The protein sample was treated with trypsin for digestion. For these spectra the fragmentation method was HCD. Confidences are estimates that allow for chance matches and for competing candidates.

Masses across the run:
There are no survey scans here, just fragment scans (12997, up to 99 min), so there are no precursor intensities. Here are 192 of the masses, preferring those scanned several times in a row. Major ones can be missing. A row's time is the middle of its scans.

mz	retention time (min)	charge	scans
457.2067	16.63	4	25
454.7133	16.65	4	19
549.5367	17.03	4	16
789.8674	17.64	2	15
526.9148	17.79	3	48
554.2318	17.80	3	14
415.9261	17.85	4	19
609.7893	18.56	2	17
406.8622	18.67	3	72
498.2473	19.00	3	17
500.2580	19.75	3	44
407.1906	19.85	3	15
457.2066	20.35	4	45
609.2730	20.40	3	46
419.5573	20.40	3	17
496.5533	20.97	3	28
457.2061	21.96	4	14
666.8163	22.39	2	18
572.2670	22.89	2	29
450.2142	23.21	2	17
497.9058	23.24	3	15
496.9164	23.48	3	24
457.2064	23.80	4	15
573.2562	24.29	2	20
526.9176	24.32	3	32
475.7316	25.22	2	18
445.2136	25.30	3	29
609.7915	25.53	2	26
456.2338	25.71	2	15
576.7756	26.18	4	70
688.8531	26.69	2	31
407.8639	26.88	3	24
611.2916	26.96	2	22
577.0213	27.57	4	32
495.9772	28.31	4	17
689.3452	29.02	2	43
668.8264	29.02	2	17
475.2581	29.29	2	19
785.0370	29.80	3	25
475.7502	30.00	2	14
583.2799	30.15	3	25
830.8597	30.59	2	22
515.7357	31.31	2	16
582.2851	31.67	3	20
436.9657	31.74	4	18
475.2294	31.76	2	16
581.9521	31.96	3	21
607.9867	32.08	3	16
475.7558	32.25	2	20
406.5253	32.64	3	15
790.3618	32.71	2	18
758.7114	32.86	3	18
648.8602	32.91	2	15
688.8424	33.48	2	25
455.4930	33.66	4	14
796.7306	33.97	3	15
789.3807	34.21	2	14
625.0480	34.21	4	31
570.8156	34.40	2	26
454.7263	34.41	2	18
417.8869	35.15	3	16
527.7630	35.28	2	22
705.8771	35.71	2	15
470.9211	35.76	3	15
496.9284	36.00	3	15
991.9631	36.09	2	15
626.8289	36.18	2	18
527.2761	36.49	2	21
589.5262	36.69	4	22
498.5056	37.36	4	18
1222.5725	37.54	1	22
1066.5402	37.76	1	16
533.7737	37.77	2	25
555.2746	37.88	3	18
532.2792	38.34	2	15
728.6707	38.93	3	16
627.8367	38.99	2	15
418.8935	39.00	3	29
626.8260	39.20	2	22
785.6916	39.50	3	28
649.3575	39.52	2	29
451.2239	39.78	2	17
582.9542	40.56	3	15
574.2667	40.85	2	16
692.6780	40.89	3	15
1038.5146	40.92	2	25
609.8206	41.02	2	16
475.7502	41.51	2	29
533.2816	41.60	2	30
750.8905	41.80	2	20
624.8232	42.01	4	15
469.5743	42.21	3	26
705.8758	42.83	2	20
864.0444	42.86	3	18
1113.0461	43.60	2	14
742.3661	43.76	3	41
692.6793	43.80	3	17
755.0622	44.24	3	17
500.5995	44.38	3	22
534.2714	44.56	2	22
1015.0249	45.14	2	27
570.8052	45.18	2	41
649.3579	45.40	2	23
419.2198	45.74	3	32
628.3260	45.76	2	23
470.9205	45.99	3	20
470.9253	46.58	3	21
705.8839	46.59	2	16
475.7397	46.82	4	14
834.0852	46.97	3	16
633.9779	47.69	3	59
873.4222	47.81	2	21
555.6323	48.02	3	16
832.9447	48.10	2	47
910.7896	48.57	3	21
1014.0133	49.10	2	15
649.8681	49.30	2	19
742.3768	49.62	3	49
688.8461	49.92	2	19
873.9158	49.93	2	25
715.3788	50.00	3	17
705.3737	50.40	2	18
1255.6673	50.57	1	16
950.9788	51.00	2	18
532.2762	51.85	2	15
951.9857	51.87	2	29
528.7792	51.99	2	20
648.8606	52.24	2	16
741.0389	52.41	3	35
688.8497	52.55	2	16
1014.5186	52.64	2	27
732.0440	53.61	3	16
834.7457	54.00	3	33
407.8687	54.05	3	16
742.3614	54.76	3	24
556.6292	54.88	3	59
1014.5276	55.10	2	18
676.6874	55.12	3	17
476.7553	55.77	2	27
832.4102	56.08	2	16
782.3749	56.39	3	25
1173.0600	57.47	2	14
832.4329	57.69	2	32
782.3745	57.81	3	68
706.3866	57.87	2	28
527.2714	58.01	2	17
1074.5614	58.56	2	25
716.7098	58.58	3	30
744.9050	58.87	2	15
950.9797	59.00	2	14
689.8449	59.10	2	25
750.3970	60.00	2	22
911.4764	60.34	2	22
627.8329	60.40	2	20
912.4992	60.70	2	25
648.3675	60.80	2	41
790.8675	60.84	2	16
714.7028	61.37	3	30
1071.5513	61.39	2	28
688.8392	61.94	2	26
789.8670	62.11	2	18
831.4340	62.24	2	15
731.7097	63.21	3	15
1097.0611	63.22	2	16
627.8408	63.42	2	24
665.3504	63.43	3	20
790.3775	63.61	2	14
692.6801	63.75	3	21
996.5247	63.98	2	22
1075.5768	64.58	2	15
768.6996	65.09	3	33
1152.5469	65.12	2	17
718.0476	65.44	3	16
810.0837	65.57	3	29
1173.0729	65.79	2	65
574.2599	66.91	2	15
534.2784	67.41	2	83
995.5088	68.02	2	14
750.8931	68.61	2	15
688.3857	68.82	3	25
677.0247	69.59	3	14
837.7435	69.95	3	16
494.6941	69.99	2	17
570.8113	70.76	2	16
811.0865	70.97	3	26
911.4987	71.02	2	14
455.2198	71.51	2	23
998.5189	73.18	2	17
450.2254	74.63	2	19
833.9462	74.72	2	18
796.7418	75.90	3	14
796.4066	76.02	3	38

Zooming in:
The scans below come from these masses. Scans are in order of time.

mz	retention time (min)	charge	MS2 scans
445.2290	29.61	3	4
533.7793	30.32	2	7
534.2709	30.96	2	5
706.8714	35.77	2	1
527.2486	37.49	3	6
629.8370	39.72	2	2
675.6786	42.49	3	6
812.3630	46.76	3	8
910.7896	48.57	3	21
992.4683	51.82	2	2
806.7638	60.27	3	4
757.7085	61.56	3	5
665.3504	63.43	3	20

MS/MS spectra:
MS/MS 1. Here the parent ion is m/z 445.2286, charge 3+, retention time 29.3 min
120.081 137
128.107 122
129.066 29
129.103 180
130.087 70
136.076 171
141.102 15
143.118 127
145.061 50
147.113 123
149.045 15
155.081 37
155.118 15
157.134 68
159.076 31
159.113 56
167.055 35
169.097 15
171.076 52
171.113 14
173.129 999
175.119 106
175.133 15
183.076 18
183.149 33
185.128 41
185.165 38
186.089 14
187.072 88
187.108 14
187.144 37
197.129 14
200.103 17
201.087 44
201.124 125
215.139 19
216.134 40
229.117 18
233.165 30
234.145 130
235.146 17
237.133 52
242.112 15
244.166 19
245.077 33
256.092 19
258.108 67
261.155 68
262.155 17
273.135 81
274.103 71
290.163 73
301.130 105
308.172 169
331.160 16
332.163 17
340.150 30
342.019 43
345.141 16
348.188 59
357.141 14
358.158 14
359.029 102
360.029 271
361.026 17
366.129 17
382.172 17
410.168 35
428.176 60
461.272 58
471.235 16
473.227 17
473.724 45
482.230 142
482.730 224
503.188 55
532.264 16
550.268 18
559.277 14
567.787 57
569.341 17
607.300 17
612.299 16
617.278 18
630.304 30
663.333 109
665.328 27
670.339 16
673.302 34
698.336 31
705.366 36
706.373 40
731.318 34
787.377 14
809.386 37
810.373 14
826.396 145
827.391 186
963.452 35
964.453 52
Candidates, best first: {"SIAVHYSDLNSK": "99%"}
Interpreted peaks: y(1)-H2O 129.103, y(1)-NH3 130.087, imm(Y) 136.076, y(1) 147.113, a(2) 173.129, b(2) 201.124, y(2)-H2O 216.134, y(2) 234.145, a(3) 244.166, int(AVH) 308.172, y(3)-NH3 331.160, y(3) 348.188, int(YSD) 366.129, y(4) 461.272, int(AVHY) 471.235, y(8)-H2O 2+ 473.227, y(8) 2+ 482.230, int(HYSD) 503.188, y(5)-NH3 559.277, y(6) 663.333, y(7) 826.396, y(8) 963.452

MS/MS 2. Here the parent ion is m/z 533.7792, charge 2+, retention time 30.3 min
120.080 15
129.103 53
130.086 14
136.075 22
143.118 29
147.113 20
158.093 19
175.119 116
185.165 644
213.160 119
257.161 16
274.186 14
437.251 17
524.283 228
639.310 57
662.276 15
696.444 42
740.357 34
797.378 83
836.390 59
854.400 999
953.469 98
Candidates, best first: {"LVGGTDSYVR": "99%"}
Interpreted peaks: imm(Y) 136.075, y(1)-NH3 158.093, y(1) 175.119, a(2) 185.165, b(2) 213.160, y(2)-NH3 257.161, y(2) 274.186, y(3) 437.251, y(4) 524.283, y(5) 639.310, y(6) 740.357, y(7) 797.378, y(8)-H2O 836.390, y(8) 854.400, y(9) 953.469

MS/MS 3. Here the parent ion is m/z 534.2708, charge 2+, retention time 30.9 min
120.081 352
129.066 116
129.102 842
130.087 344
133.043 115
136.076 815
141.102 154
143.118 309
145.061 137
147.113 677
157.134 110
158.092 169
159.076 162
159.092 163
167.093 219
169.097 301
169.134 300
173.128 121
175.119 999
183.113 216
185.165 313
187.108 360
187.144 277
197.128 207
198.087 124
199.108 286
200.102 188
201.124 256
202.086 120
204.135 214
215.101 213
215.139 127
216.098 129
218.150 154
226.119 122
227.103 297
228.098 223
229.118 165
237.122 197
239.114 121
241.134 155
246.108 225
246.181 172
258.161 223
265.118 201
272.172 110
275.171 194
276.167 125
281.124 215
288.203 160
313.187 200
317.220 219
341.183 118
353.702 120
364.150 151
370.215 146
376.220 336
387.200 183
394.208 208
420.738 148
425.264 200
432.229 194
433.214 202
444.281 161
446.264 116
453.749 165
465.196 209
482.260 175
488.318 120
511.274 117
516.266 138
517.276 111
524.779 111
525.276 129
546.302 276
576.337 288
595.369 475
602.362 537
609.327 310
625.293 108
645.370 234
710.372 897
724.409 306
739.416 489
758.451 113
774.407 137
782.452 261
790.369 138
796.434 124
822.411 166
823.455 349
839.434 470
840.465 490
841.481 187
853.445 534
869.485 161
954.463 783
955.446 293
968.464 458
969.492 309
Candidates, best first: {"VDGGYSLTGAK": "99%"}
Interpreted peaks: y(1)-H2O 129.102, y(1)-NH3 130.087, imm(Y) 136.076, y(1) 147.113, a(2) 187.108, y(2)-NH3 201.124, b(2) 215.101, y(2) 218.150, y(3) 275.171, y(4) 376.220, precursor-H2O 2+ 525.276, y(6) 576.337, y(8) 796.434, y(9) 853.445, y(10) 968.464

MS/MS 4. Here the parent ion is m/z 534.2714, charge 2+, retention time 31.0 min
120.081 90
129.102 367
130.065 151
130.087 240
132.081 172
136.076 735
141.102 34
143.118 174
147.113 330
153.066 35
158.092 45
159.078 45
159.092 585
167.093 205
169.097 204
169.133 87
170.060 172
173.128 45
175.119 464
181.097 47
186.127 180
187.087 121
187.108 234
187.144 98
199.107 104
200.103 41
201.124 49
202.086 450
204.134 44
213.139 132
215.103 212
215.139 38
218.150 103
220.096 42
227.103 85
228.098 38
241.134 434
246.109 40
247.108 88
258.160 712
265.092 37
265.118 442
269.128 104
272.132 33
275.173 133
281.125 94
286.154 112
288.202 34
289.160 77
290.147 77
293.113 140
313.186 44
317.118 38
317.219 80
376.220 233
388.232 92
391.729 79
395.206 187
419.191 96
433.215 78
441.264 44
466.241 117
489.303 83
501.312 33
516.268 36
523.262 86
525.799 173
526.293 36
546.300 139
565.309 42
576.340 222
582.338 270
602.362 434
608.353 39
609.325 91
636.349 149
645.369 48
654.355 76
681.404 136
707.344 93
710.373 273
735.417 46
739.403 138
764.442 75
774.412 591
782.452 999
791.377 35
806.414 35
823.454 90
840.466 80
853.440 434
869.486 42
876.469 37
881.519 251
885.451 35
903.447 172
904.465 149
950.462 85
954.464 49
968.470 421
The same precursor as scan 3 and at about the same time. Recurring here: that scan's b(2), y(1), y(2), y(3), y(4), y(6), y(9) and y(10).
Candidates, best first: {"VDGGYSLTGAK": "99%"}
Interpreted peaks: y(1)-H2O 129.102, y(1)-NH3 130.087, imm(Y) 136.076, y(1) 147.113, a(2) 187.108, y(2)-NH3 201.124, b(2) 215.103, y(2) 218.150, y(3) 275.173, y(4) 376.220, y(5) 489.303, y(6) 576.340, y(7) 739.403, y(9) 853.440, y(10)-H2O 950.462, y(10) 968.470

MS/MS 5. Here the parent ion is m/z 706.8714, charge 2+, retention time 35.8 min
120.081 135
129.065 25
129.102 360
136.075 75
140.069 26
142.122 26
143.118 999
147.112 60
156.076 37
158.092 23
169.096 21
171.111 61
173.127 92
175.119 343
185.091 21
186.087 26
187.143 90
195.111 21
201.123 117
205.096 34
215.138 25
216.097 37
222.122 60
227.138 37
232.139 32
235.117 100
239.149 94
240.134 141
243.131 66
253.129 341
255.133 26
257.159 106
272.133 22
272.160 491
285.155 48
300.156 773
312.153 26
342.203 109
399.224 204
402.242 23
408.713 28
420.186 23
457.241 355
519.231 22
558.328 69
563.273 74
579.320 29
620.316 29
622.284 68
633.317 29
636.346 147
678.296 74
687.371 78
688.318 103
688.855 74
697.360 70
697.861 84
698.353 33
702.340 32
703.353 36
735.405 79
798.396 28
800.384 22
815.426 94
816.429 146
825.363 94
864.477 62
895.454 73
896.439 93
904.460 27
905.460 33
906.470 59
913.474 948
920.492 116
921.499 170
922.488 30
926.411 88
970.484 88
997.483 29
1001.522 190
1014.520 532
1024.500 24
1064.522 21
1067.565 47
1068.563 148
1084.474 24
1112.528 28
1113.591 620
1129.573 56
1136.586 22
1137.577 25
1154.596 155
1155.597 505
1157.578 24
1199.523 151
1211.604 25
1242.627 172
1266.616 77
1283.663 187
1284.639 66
Candidates, best first: {"(cam)-IEVTPPNTTVER": "85%"}
Interpreted peaks: a(1) 143.118, y(1)-NH3 158.092, b(1) 171.111, int(VT-CO) 173.127, y(1) 175.119, int(PP) 195.111, int(VT) 201.123, int(NT) 216.097, a(2) 272.160, b(2) 300.156, b(3) 399.224, y(7) 2+ 408.713, y(8) 2+ 457.241, b(5)-H2O 579.320, precursor-H2O 2+ 697.861, precursor-NH3 2+ 698.353, y(6)-NH3 702.340, y(7) 816.429, y(8)-H2O 895.454, y(8)-NH3 896.439, y(8) 913.474, y(9) 1014.520, y(10) 1113.591, y(11) 1242.627

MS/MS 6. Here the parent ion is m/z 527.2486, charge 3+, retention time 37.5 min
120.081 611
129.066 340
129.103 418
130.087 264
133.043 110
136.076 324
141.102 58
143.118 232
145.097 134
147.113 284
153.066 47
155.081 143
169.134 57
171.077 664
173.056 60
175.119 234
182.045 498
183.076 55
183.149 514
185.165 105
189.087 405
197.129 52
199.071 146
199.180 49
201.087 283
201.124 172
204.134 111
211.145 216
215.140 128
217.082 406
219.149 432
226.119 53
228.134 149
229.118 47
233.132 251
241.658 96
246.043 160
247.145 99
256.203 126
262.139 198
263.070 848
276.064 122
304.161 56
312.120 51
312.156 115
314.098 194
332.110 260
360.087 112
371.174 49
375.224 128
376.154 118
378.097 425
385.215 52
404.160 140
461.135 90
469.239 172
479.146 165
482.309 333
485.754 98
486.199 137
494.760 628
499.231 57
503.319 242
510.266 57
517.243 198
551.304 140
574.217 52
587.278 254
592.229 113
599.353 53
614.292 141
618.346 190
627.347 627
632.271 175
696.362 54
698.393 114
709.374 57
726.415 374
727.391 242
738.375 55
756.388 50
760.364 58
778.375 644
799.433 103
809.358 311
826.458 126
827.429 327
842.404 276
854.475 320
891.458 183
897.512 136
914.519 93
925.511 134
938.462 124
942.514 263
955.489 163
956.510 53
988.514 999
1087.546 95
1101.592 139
Candidates, best first: {"TDDM(ox)LPIC(cam)DKLDK": "99%"}
Interpreted peaks: y(1)-H2O 129.103, y(1)-NH3 130.087, imm(C(cam)) 133.043, y(1) 147.113, a(2) 189.087, b(2)-H2O 199.071, b(2) 217.082, y(2) 262.139, b(3)-H2O 314.098, b(3) 332.110, int(PIC(cam)) 371.174, y(3) 375.224, int(DM(ox)L) 376.154, int(DDM(ox)) 378.097, int(C(cam)DK) 404.160, b(4)-H2O 461.135, b(4) 479.146, y(8)-H2O 2+ 485.754, int(PIC(cam)D) 486.199, y(8) 2+ 494.760, y(4) 503.319, int(IC(cam)DK) 517.243, y(9) 2+ 551.304, b(5)-H2O 574.217, b(5) 592.229, y(5) 618.346, y(6)-H2O 760.364, y(6) 778.375, y(7) 891.458, y(8) 988.514, y(9) 1101.592

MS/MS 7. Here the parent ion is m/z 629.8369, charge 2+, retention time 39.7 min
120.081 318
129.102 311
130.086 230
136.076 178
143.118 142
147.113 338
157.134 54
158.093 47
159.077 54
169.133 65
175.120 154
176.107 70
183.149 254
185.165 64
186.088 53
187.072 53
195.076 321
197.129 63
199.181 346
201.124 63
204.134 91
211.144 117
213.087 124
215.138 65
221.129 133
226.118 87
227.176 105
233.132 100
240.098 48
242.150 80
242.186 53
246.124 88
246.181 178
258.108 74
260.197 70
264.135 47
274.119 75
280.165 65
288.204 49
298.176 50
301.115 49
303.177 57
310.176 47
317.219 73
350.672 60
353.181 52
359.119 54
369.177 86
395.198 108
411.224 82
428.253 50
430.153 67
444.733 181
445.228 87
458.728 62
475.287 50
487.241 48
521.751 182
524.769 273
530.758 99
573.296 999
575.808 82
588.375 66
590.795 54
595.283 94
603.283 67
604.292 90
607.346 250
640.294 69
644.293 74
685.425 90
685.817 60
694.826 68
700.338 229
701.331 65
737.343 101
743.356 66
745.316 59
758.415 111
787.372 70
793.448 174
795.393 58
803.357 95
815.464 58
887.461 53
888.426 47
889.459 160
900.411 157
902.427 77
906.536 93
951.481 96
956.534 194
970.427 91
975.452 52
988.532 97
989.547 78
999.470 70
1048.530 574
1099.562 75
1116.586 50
Candidates, best first: {"IPPGVDEAAYVK": "99%"}
Interpreted peaks: y(1)-H2O 129.102, y(1)-NH3 130.086, imm(Y) 136.076, y(1) 147.113, a(2) 183.149, b(2) 211.144, y(2) 246.181, int(PGVD) 369.177, y(10) 2+ 524.769, y(11) 2+ 573.296, y(7) 795.393, y(9) 951.481, y(10) 1048.530

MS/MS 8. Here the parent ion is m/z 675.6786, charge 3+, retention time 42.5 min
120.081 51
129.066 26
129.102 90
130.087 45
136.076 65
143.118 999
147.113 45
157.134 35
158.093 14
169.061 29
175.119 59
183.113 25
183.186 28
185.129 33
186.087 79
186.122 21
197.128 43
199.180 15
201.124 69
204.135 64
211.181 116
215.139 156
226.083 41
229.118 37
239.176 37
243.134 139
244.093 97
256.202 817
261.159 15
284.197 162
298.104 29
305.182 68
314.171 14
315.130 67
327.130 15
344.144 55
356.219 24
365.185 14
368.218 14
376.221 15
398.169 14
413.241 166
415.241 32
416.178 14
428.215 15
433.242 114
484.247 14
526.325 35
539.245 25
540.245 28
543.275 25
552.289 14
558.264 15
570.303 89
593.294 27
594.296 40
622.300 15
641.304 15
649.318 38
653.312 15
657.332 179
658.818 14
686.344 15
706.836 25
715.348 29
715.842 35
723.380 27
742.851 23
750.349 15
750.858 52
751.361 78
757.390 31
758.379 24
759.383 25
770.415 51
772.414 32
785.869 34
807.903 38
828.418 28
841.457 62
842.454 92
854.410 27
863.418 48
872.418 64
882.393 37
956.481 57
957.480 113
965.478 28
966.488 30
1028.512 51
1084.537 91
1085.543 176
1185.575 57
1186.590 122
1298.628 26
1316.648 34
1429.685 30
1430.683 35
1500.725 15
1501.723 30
Candidates, best first: {"(cam)-LIEIANETGADAISHGATGK": "75%"}
Interpreted peaks: int(GA) 129.066, y(1)-H2O 129.102, y(1)-NH3 130.087, a(1) 143.118, y(1) 147.113, int(IA-CO) 157.134, int(AN-CO) 158.093, int(IS-H2O) 183.113, int(IA) 185.129, int(AN) 186.087, y(2)-H2O 186.122, int(IS) 201.124, y(2) 204.135, int(IE-CO) 215.139, int(NE-H2O) 226.083, int(IE) 243.134, int(NE) 244.093, a(2) 256.202, b(2) 284.197, y(3) 305.182, int(EIA) 314.171, int(ANE) 315.130, int(IEI) 356.219, y(4) 376.221, b(3) 413.241, int(ANET) 416.178, int(EIAN) 428.215, y(5) 433.242, b(4) 526.325, y(6)-H2O 552.289, y(6) 570.303, y(13) 2+ 593.294, y(7) 657.332, y(16) 2+ 750.349, y(8) 770.415, y(9) 841.457, y(10) 956.481, y(12) 1084.537, y(13) 1185.575

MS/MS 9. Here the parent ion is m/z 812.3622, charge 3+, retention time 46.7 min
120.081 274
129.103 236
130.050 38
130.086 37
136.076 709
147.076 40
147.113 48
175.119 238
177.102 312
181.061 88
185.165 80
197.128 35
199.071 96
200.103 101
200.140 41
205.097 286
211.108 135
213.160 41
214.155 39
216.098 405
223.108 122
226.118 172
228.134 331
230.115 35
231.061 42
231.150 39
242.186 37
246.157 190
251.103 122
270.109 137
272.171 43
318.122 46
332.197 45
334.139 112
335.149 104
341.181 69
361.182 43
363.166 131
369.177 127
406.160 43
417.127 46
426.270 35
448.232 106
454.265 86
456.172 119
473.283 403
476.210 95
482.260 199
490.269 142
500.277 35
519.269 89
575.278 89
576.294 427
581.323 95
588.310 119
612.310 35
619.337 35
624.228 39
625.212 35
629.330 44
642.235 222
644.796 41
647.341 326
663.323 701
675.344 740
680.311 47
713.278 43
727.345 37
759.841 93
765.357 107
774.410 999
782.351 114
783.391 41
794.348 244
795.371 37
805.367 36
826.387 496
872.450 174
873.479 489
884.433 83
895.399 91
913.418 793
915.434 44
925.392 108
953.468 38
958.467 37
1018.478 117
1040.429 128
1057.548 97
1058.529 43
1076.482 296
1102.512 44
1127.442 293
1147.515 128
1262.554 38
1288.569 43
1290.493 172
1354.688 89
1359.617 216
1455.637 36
Candidates, best first: {"KLEEFPQN(deam)DADAYSYSGALC(cam)R": "95%"}
Interpreted peaks: imm(F) 120.081, imm(Y) 136.076, y(1) 175.119, int(SGA) 216.098, b(2) 242.186, y(2)-NH3 318.122, y(2) 335.149, int(EEF) 406.160, int(N(deam)DAD) 417.127, y(3) 448.232, int(PQN(deam)D) 456.172, b(4)-H2O 482.260, b(4) 500.277, y(4) 519.269, y(5) 576.294, b(5)-H2O 629.330, int(PQN(deam)DAD) 642.235, b(11) 2+ 644.796, b(5) 647.341, y(6) 663.323, b(12) 2+ 680.311, b(14) 2+ 805.367, y(7) 826.387, b(7) 872.450, y(8)-H2O 895.399, y(8) 913.418, y(9) 1076.482, b(9) 1102.512, y(10) 1147.515, y(11) 1262.554, b(11) 1288.569, b(12) 1359.617

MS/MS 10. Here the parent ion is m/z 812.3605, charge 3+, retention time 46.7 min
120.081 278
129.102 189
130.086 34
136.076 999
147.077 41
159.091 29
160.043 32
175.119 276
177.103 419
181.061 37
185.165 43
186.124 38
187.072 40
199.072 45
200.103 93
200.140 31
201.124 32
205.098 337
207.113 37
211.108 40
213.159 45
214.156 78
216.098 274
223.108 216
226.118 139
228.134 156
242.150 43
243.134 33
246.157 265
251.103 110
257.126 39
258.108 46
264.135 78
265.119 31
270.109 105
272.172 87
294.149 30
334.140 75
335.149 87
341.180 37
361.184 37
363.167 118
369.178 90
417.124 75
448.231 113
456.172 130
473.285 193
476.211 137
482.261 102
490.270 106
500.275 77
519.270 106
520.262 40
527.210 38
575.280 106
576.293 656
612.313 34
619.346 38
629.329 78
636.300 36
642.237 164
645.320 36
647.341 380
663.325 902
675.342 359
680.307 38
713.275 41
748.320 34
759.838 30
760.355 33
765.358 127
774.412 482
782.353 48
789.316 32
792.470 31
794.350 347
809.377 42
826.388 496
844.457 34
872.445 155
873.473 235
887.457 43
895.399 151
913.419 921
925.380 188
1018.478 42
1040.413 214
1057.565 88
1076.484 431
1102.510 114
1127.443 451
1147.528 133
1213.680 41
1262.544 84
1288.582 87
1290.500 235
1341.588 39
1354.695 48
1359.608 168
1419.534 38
Same precursor as scan 9 and at about the same time. Recurring here: that scan's y(4), y(5), y(6), y(7), y(8), y(9), y(10) and y(11).
Candidates, best first: {"KLEEFPQN(deam)DADAYSYSGALC(cam)R": "95%"}
Interpreted peaks: imm(F) 120.081, imm(Y) 136.076, y(1) 175.119, int(DA) 187.072, int(SGA) 216.098, int(YS-CO) 223.108, int(PQ) 226.118, int(GAL) 242.150, int(LE) 243.134, int(YS) 251.103, int(ADA) 258.108, y(2) 335.149, int(N(deam)DAD) 417.124, y(3) 448.231, int(PQN(deam)D) 456.172, b(4)-H2O 482.261, b(4) 500.275, y(4) 519.270, int(PQN(deam)DA) 527.210, y(5) 576.293, a(5) 619.346, b(5)-H2O 629.329, int(PQN(deam)DAD) 642.237, y(6)-H2O 645.320, b(5) 647.341, y(6) 663.325, b(12) 2+ 680.307, y(7) 826.388, a(7) 844.457, b(7) 872.445, y(8)-H2O 895.399, y(8) 913.419, y(9) 1076.484, b(9) 1102.510, y(10) 1147.528, y(11) 1262.544, b(11) 1288.582, b(12)-H2O 1341.588, b(12) 1359.608

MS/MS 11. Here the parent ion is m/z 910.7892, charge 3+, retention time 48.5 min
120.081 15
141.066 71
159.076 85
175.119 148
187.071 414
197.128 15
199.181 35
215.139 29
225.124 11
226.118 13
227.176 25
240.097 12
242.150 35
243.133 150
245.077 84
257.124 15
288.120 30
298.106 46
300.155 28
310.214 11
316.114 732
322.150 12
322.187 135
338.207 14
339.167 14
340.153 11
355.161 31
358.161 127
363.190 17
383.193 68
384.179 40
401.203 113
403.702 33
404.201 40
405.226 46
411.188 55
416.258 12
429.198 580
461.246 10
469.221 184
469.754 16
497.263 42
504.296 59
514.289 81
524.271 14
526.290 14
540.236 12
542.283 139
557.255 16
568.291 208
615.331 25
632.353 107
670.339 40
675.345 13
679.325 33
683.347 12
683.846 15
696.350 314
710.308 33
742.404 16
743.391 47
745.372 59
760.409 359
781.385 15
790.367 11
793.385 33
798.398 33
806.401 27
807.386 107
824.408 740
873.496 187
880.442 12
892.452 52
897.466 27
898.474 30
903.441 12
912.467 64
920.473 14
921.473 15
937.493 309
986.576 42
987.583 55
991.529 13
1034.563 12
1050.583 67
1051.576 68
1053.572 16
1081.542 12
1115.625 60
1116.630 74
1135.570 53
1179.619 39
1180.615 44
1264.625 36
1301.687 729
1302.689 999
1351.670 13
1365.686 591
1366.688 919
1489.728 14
Candidates, best first: {"GTLELNVHSSVEVTEESGELRFAAR": "90%"}
Interpreted peaks: imm(F) 120.081, b(2)-H2O 141.066, b(2) 159.076, y(1) 175.119, b(4)-H2O 383.193, b(4) 401.203, b(5) 514.289, y(10) 2+ 568.291, b(13) 2+ 683.347, b(13) 2+ isotope 683.846, b(15) 2+ 798.398, y(10) 1135.570, y(11) 1264.625, b(13) 1365.686, b(13) isotope 1366.688

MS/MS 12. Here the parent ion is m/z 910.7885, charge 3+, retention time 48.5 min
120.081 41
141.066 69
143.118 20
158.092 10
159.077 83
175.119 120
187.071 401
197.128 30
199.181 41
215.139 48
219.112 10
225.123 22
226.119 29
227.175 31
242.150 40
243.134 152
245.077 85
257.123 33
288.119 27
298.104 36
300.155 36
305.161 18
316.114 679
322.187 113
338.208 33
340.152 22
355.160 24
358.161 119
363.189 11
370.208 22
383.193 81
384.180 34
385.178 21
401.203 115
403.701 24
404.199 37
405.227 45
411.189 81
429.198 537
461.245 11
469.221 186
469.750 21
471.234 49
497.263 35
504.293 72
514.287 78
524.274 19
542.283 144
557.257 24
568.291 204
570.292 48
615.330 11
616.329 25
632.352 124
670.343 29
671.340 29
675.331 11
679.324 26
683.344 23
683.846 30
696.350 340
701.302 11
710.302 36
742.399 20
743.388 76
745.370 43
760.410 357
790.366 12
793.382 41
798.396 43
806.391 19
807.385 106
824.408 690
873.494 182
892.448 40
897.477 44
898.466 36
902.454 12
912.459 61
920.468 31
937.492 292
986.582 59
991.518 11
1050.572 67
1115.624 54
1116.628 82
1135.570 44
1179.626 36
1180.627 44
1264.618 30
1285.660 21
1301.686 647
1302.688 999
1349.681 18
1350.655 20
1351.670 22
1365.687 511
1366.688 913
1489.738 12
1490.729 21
Same precursor as scan 11 and at about the same time. Shared peaks include scan 11's b(5), b(13), b(13) 2+, b(15) 2+, y(1), y(10), y(10) 2+ and y(11).
Candidates, best first: {"GTLELNVHSSVEVTEESGELRFAAR": "90%"}
Interpreted peaks: imm(F) 120.081, b(2)-H2O 141.066, y(1)-NH3 158.092, b(2) 159.077, y(1) 175.119, b(4)-H2O 383.193, b(4) 401.203, b(5) 514.287, y(10) 2+ 568.291, b(13) 2+ 683.344, b(13) 2+ isotope 683.846, b(15) 2+ 798.396, y(10) 1135.570, y(11) 1264.618, b(13) 1365.687

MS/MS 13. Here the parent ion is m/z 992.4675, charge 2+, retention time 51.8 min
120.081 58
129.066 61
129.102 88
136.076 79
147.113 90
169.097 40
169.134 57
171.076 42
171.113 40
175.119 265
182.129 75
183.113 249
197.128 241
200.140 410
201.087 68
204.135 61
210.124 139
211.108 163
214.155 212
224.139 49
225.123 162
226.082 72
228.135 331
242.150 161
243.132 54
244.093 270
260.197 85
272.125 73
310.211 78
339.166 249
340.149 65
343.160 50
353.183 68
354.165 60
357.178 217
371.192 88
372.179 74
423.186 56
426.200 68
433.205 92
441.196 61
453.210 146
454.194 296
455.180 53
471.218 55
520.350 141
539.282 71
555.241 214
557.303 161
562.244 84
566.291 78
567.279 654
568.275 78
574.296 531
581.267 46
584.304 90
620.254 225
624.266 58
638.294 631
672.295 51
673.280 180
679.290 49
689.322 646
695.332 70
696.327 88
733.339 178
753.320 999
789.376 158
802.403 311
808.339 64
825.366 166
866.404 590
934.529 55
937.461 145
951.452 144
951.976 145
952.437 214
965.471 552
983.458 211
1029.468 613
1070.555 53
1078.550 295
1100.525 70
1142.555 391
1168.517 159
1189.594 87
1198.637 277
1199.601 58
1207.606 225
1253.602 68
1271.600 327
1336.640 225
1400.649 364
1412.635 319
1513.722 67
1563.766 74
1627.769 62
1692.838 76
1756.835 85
Candidates, best first: {"QVENLEELYIN(deam)GSM(ox)TAR": "99%"}
Interpreted peaks: imm(Y) 136.076, y(1) 175.119, a(2) 200.140, b(2)-H2O 210.124, b(2)-NH3 211.108, int(LE-H2O) 225.123, int(EN-H2O) 226.082, b(2) 228.135, int(LE) 243.132, int(EN) 244.093, b(3)-H2O 339.166, b(3)-NH3 340.149, int(VEN) 343.160, int(LEE-H2O) 354.165, b(3) 357.178, int(LEE) 372.179, b(4)-H2O 453.210, b(4)-NH3 454.194, b(4) 471.218, b(5)-H2O 566.291, b(5)-NH3 567.279, y(6)-CH4SO 574.296, y(5) 581.267, b(5) 584.304, y(6) 638.294, y(7)-CH4SO 689.322, b(6)-H2O 695.332, b(6)-NH3 696.327, y(7) 753.320, y(8)-CH4SO 802.403, b(7)-NH3 825.366, y(8) 866.404, b(8)-H2O 937.461, y(9)-CH4SO 965.471, precursor-H2O 2+ 983.458, y(9) 1029.468, y(10)-CH4SO 1078.550, b(9)-H2O 1100.525, y(10) 1142.555, y(11) 1271.600, y(12)-CH4SO 1336.640, y(12) 1400.649, y(13) 1513.722, y(14)-CH4SO 1563.766, y(14) 1627.769

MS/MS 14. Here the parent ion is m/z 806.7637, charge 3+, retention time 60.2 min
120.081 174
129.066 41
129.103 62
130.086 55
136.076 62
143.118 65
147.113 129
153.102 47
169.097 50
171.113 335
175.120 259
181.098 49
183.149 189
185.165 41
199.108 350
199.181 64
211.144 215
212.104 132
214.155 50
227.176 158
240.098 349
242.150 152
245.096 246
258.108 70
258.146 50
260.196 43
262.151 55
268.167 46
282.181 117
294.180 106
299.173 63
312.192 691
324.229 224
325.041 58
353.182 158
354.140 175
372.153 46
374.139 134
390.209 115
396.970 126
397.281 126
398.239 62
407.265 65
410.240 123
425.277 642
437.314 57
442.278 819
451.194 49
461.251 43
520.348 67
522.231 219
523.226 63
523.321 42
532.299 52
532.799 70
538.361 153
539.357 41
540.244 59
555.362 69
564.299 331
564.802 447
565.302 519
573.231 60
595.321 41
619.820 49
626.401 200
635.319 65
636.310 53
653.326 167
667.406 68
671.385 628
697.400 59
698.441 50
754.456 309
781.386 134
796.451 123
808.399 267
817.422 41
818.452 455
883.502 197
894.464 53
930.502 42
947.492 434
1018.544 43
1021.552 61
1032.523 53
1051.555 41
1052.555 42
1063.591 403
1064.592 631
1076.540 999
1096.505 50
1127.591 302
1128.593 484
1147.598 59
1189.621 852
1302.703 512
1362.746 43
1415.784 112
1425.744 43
Candidates, best first: {"EQNPAIQIVGLQPM(ox)EGAAIPGIR": "99%"}
Interpreted peaks: y(1) 175.120, b(2)-H2O 240.098, b(2) 258.108, int(IPG) 268.167, int(PAI) 282.181, int(GLQ) 299.173, b(3)-H2O 354.140, b(3) 372.153, int(PM(ox)E) 374.139, int(QIVG) 398.239, int(PAIQ) 410.240, y(4) 442.278, b(4)-H2O 451.194, b(5)-H2O 522.231, int(PAIQI) 523.321, y(11)-CH4SO 2+ 532.299, b(5) 540.244, y(5) 555.362, y(11) 2+ 564.299, y(11) 2+ isotope 564.802, y(11) 2+ 2nd isotope 565.302, int(PM(ox)EGAA) 573.231, y(12)-NH3 2+ 619.820, y(6) 626.401, b(6)-H2O 635.319, b(6) 653.326, y(8) 754.456, b(7) 781.386, y(9) 883.502, b(8) 894.464, y(11)-CH4SO 1063.591, y(11) 1127.591, y(14) 1425.744

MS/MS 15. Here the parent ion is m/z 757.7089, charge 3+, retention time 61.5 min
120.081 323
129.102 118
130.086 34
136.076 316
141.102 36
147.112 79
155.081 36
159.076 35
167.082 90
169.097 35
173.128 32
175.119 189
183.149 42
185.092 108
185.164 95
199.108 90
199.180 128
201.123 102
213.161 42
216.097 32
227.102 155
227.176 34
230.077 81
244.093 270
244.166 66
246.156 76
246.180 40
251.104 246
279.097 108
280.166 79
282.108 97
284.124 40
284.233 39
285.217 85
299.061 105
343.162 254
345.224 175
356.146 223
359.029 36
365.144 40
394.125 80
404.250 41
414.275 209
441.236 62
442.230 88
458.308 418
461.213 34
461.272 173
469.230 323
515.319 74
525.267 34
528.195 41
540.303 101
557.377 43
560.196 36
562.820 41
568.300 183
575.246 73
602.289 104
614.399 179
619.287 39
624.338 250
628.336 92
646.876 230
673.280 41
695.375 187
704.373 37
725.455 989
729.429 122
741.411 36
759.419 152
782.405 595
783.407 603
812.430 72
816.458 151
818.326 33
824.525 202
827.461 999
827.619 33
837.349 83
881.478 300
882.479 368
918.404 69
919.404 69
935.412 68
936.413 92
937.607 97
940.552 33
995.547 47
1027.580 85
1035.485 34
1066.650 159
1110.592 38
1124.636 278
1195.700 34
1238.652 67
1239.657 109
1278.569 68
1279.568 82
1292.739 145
Candidates, best first: {"GGDYGIDQVVGADIVTSYGGTVK": "55%"}
Interpreted peaks: y(1)-H2O 129.102, y(1)-NH3 130.086, imm(Y) 136.076, y(1) 147.112, b(3) 230.077, y(2) 246.180, y(4) 404.250, y(5) 461.272, y(6) 624.338, y(8) 812.430

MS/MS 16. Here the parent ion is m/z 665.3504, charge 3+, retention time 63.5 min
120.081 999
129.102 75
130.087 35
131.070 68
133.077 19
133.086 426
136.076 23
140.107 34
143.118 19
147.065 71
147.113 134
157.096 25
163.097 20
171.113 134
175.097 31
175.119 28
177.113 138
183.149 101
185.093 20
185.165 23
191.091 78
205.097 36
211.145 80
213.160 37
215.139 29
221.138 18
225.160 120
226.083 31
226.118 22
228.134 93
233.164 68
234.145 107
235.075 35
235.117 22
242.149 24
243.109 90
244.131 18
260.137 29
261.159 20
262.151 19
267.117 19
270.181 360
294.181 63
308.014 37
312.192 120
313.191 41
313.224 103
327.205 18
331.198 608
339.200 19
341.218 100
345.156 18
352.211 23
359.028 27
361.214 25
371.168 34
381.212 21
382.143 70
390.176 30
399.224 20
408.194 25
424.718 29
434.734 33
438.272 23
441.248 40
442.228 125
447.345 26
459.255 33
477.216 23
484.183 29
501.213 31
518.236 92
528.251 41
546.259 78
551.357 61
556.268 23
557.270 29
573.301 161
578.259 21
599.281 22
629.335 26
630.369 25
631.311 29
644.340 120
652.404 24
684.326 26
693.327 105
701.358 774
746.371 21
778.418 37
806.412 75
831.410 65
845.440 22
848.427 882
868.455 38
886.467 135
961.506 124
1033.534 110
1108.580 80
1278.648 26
Candidates, best first: {"LGVAPLTSM(ox)FLFGANQPSK": "99%"}
Interpreted peaks: imm(F) 120.081, y(1)-H2O 129.102, y(1)-NH3 130.087, a(2) 143.118, y(1) 147.113, y(3)-H2O 2+ 157.096, b(2) 171.113, int(PL-CO) 183.149, int(PS) 185.093, int(FG) 205.097, int(PL) 211.145, int(LT) 215.139, int(QP) 226.118, int(GVA) 228.134, int(FL-CO) 233.164, y(2) 234.145, int(SM(ox)) 235.075, int(NQ) 243.109, int(FL) 261.159, b(3) 270.181, int(PLT-H2O) 294.181, int(PLT) 312.192, y(3)-H2O 313.191, a(4) 313.224, y(3) 331.198, b(4) 341.218, int(GANQ) 371.168, int(SM(ox)F) 382.143, int(FGAN) 390.176, int(PLTS) 399.224, int(M(ox)FL) 408.194, y(8) 2+ 424.718, b(5) 438.272, y(4)-H2O 441.248, y(4)-NH3 442.228, y(4) 459.255, int(PLTSM(ox)) 546.259, b(6) 551.357, y(5)-NH3 556.268, y(5) 573.301, y(6) 644.340, b(7) 652.404, y(7)-NH3 684.326, int(PLTSM(ox)F) 693.327, y(7) 701.358, y(8) 848.427, b(9)-H2O 868.455, b(9) 886.467, y(9) 961.506, b(10) 1033.534, y(10) 1108.580, y(12)-CH4SO 1278.648

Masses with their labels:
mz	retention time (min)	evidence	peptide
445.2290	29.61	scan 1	SIAVHYSDLNSK
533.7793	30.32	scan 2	LVGGTDSYVR
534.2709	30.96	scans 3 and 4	VDGGYSLTGAK
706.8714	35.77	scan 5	(cam)-IEVTPPNTTVER
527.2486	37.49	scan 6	TDDM(ox)LPIC(cam)DKLDK
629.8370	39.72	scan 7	IPPGVDEAAYVK
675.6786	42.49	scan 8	(cam)-LIEIANETGADAISHGATGK (uncertain)
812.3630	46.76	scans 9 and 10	KLEEFPQN(deam)DADAYSYSGALC(cam)R
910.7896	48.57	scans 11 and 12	GTLELNVHSSVEVTEESGELRFAAR
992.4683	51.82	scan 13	QVENLEELYIN(deam)GSM(ox)TAR
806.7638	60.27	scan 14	EQNPAIQIVGLQPM(ox)EGAAIPGIR
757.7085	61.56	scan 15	GGDYGIDQVVGADIVTSYGGTVK (uncertain)
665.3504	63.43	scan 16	LGVAPLTSM(ox)FLFGANQPSK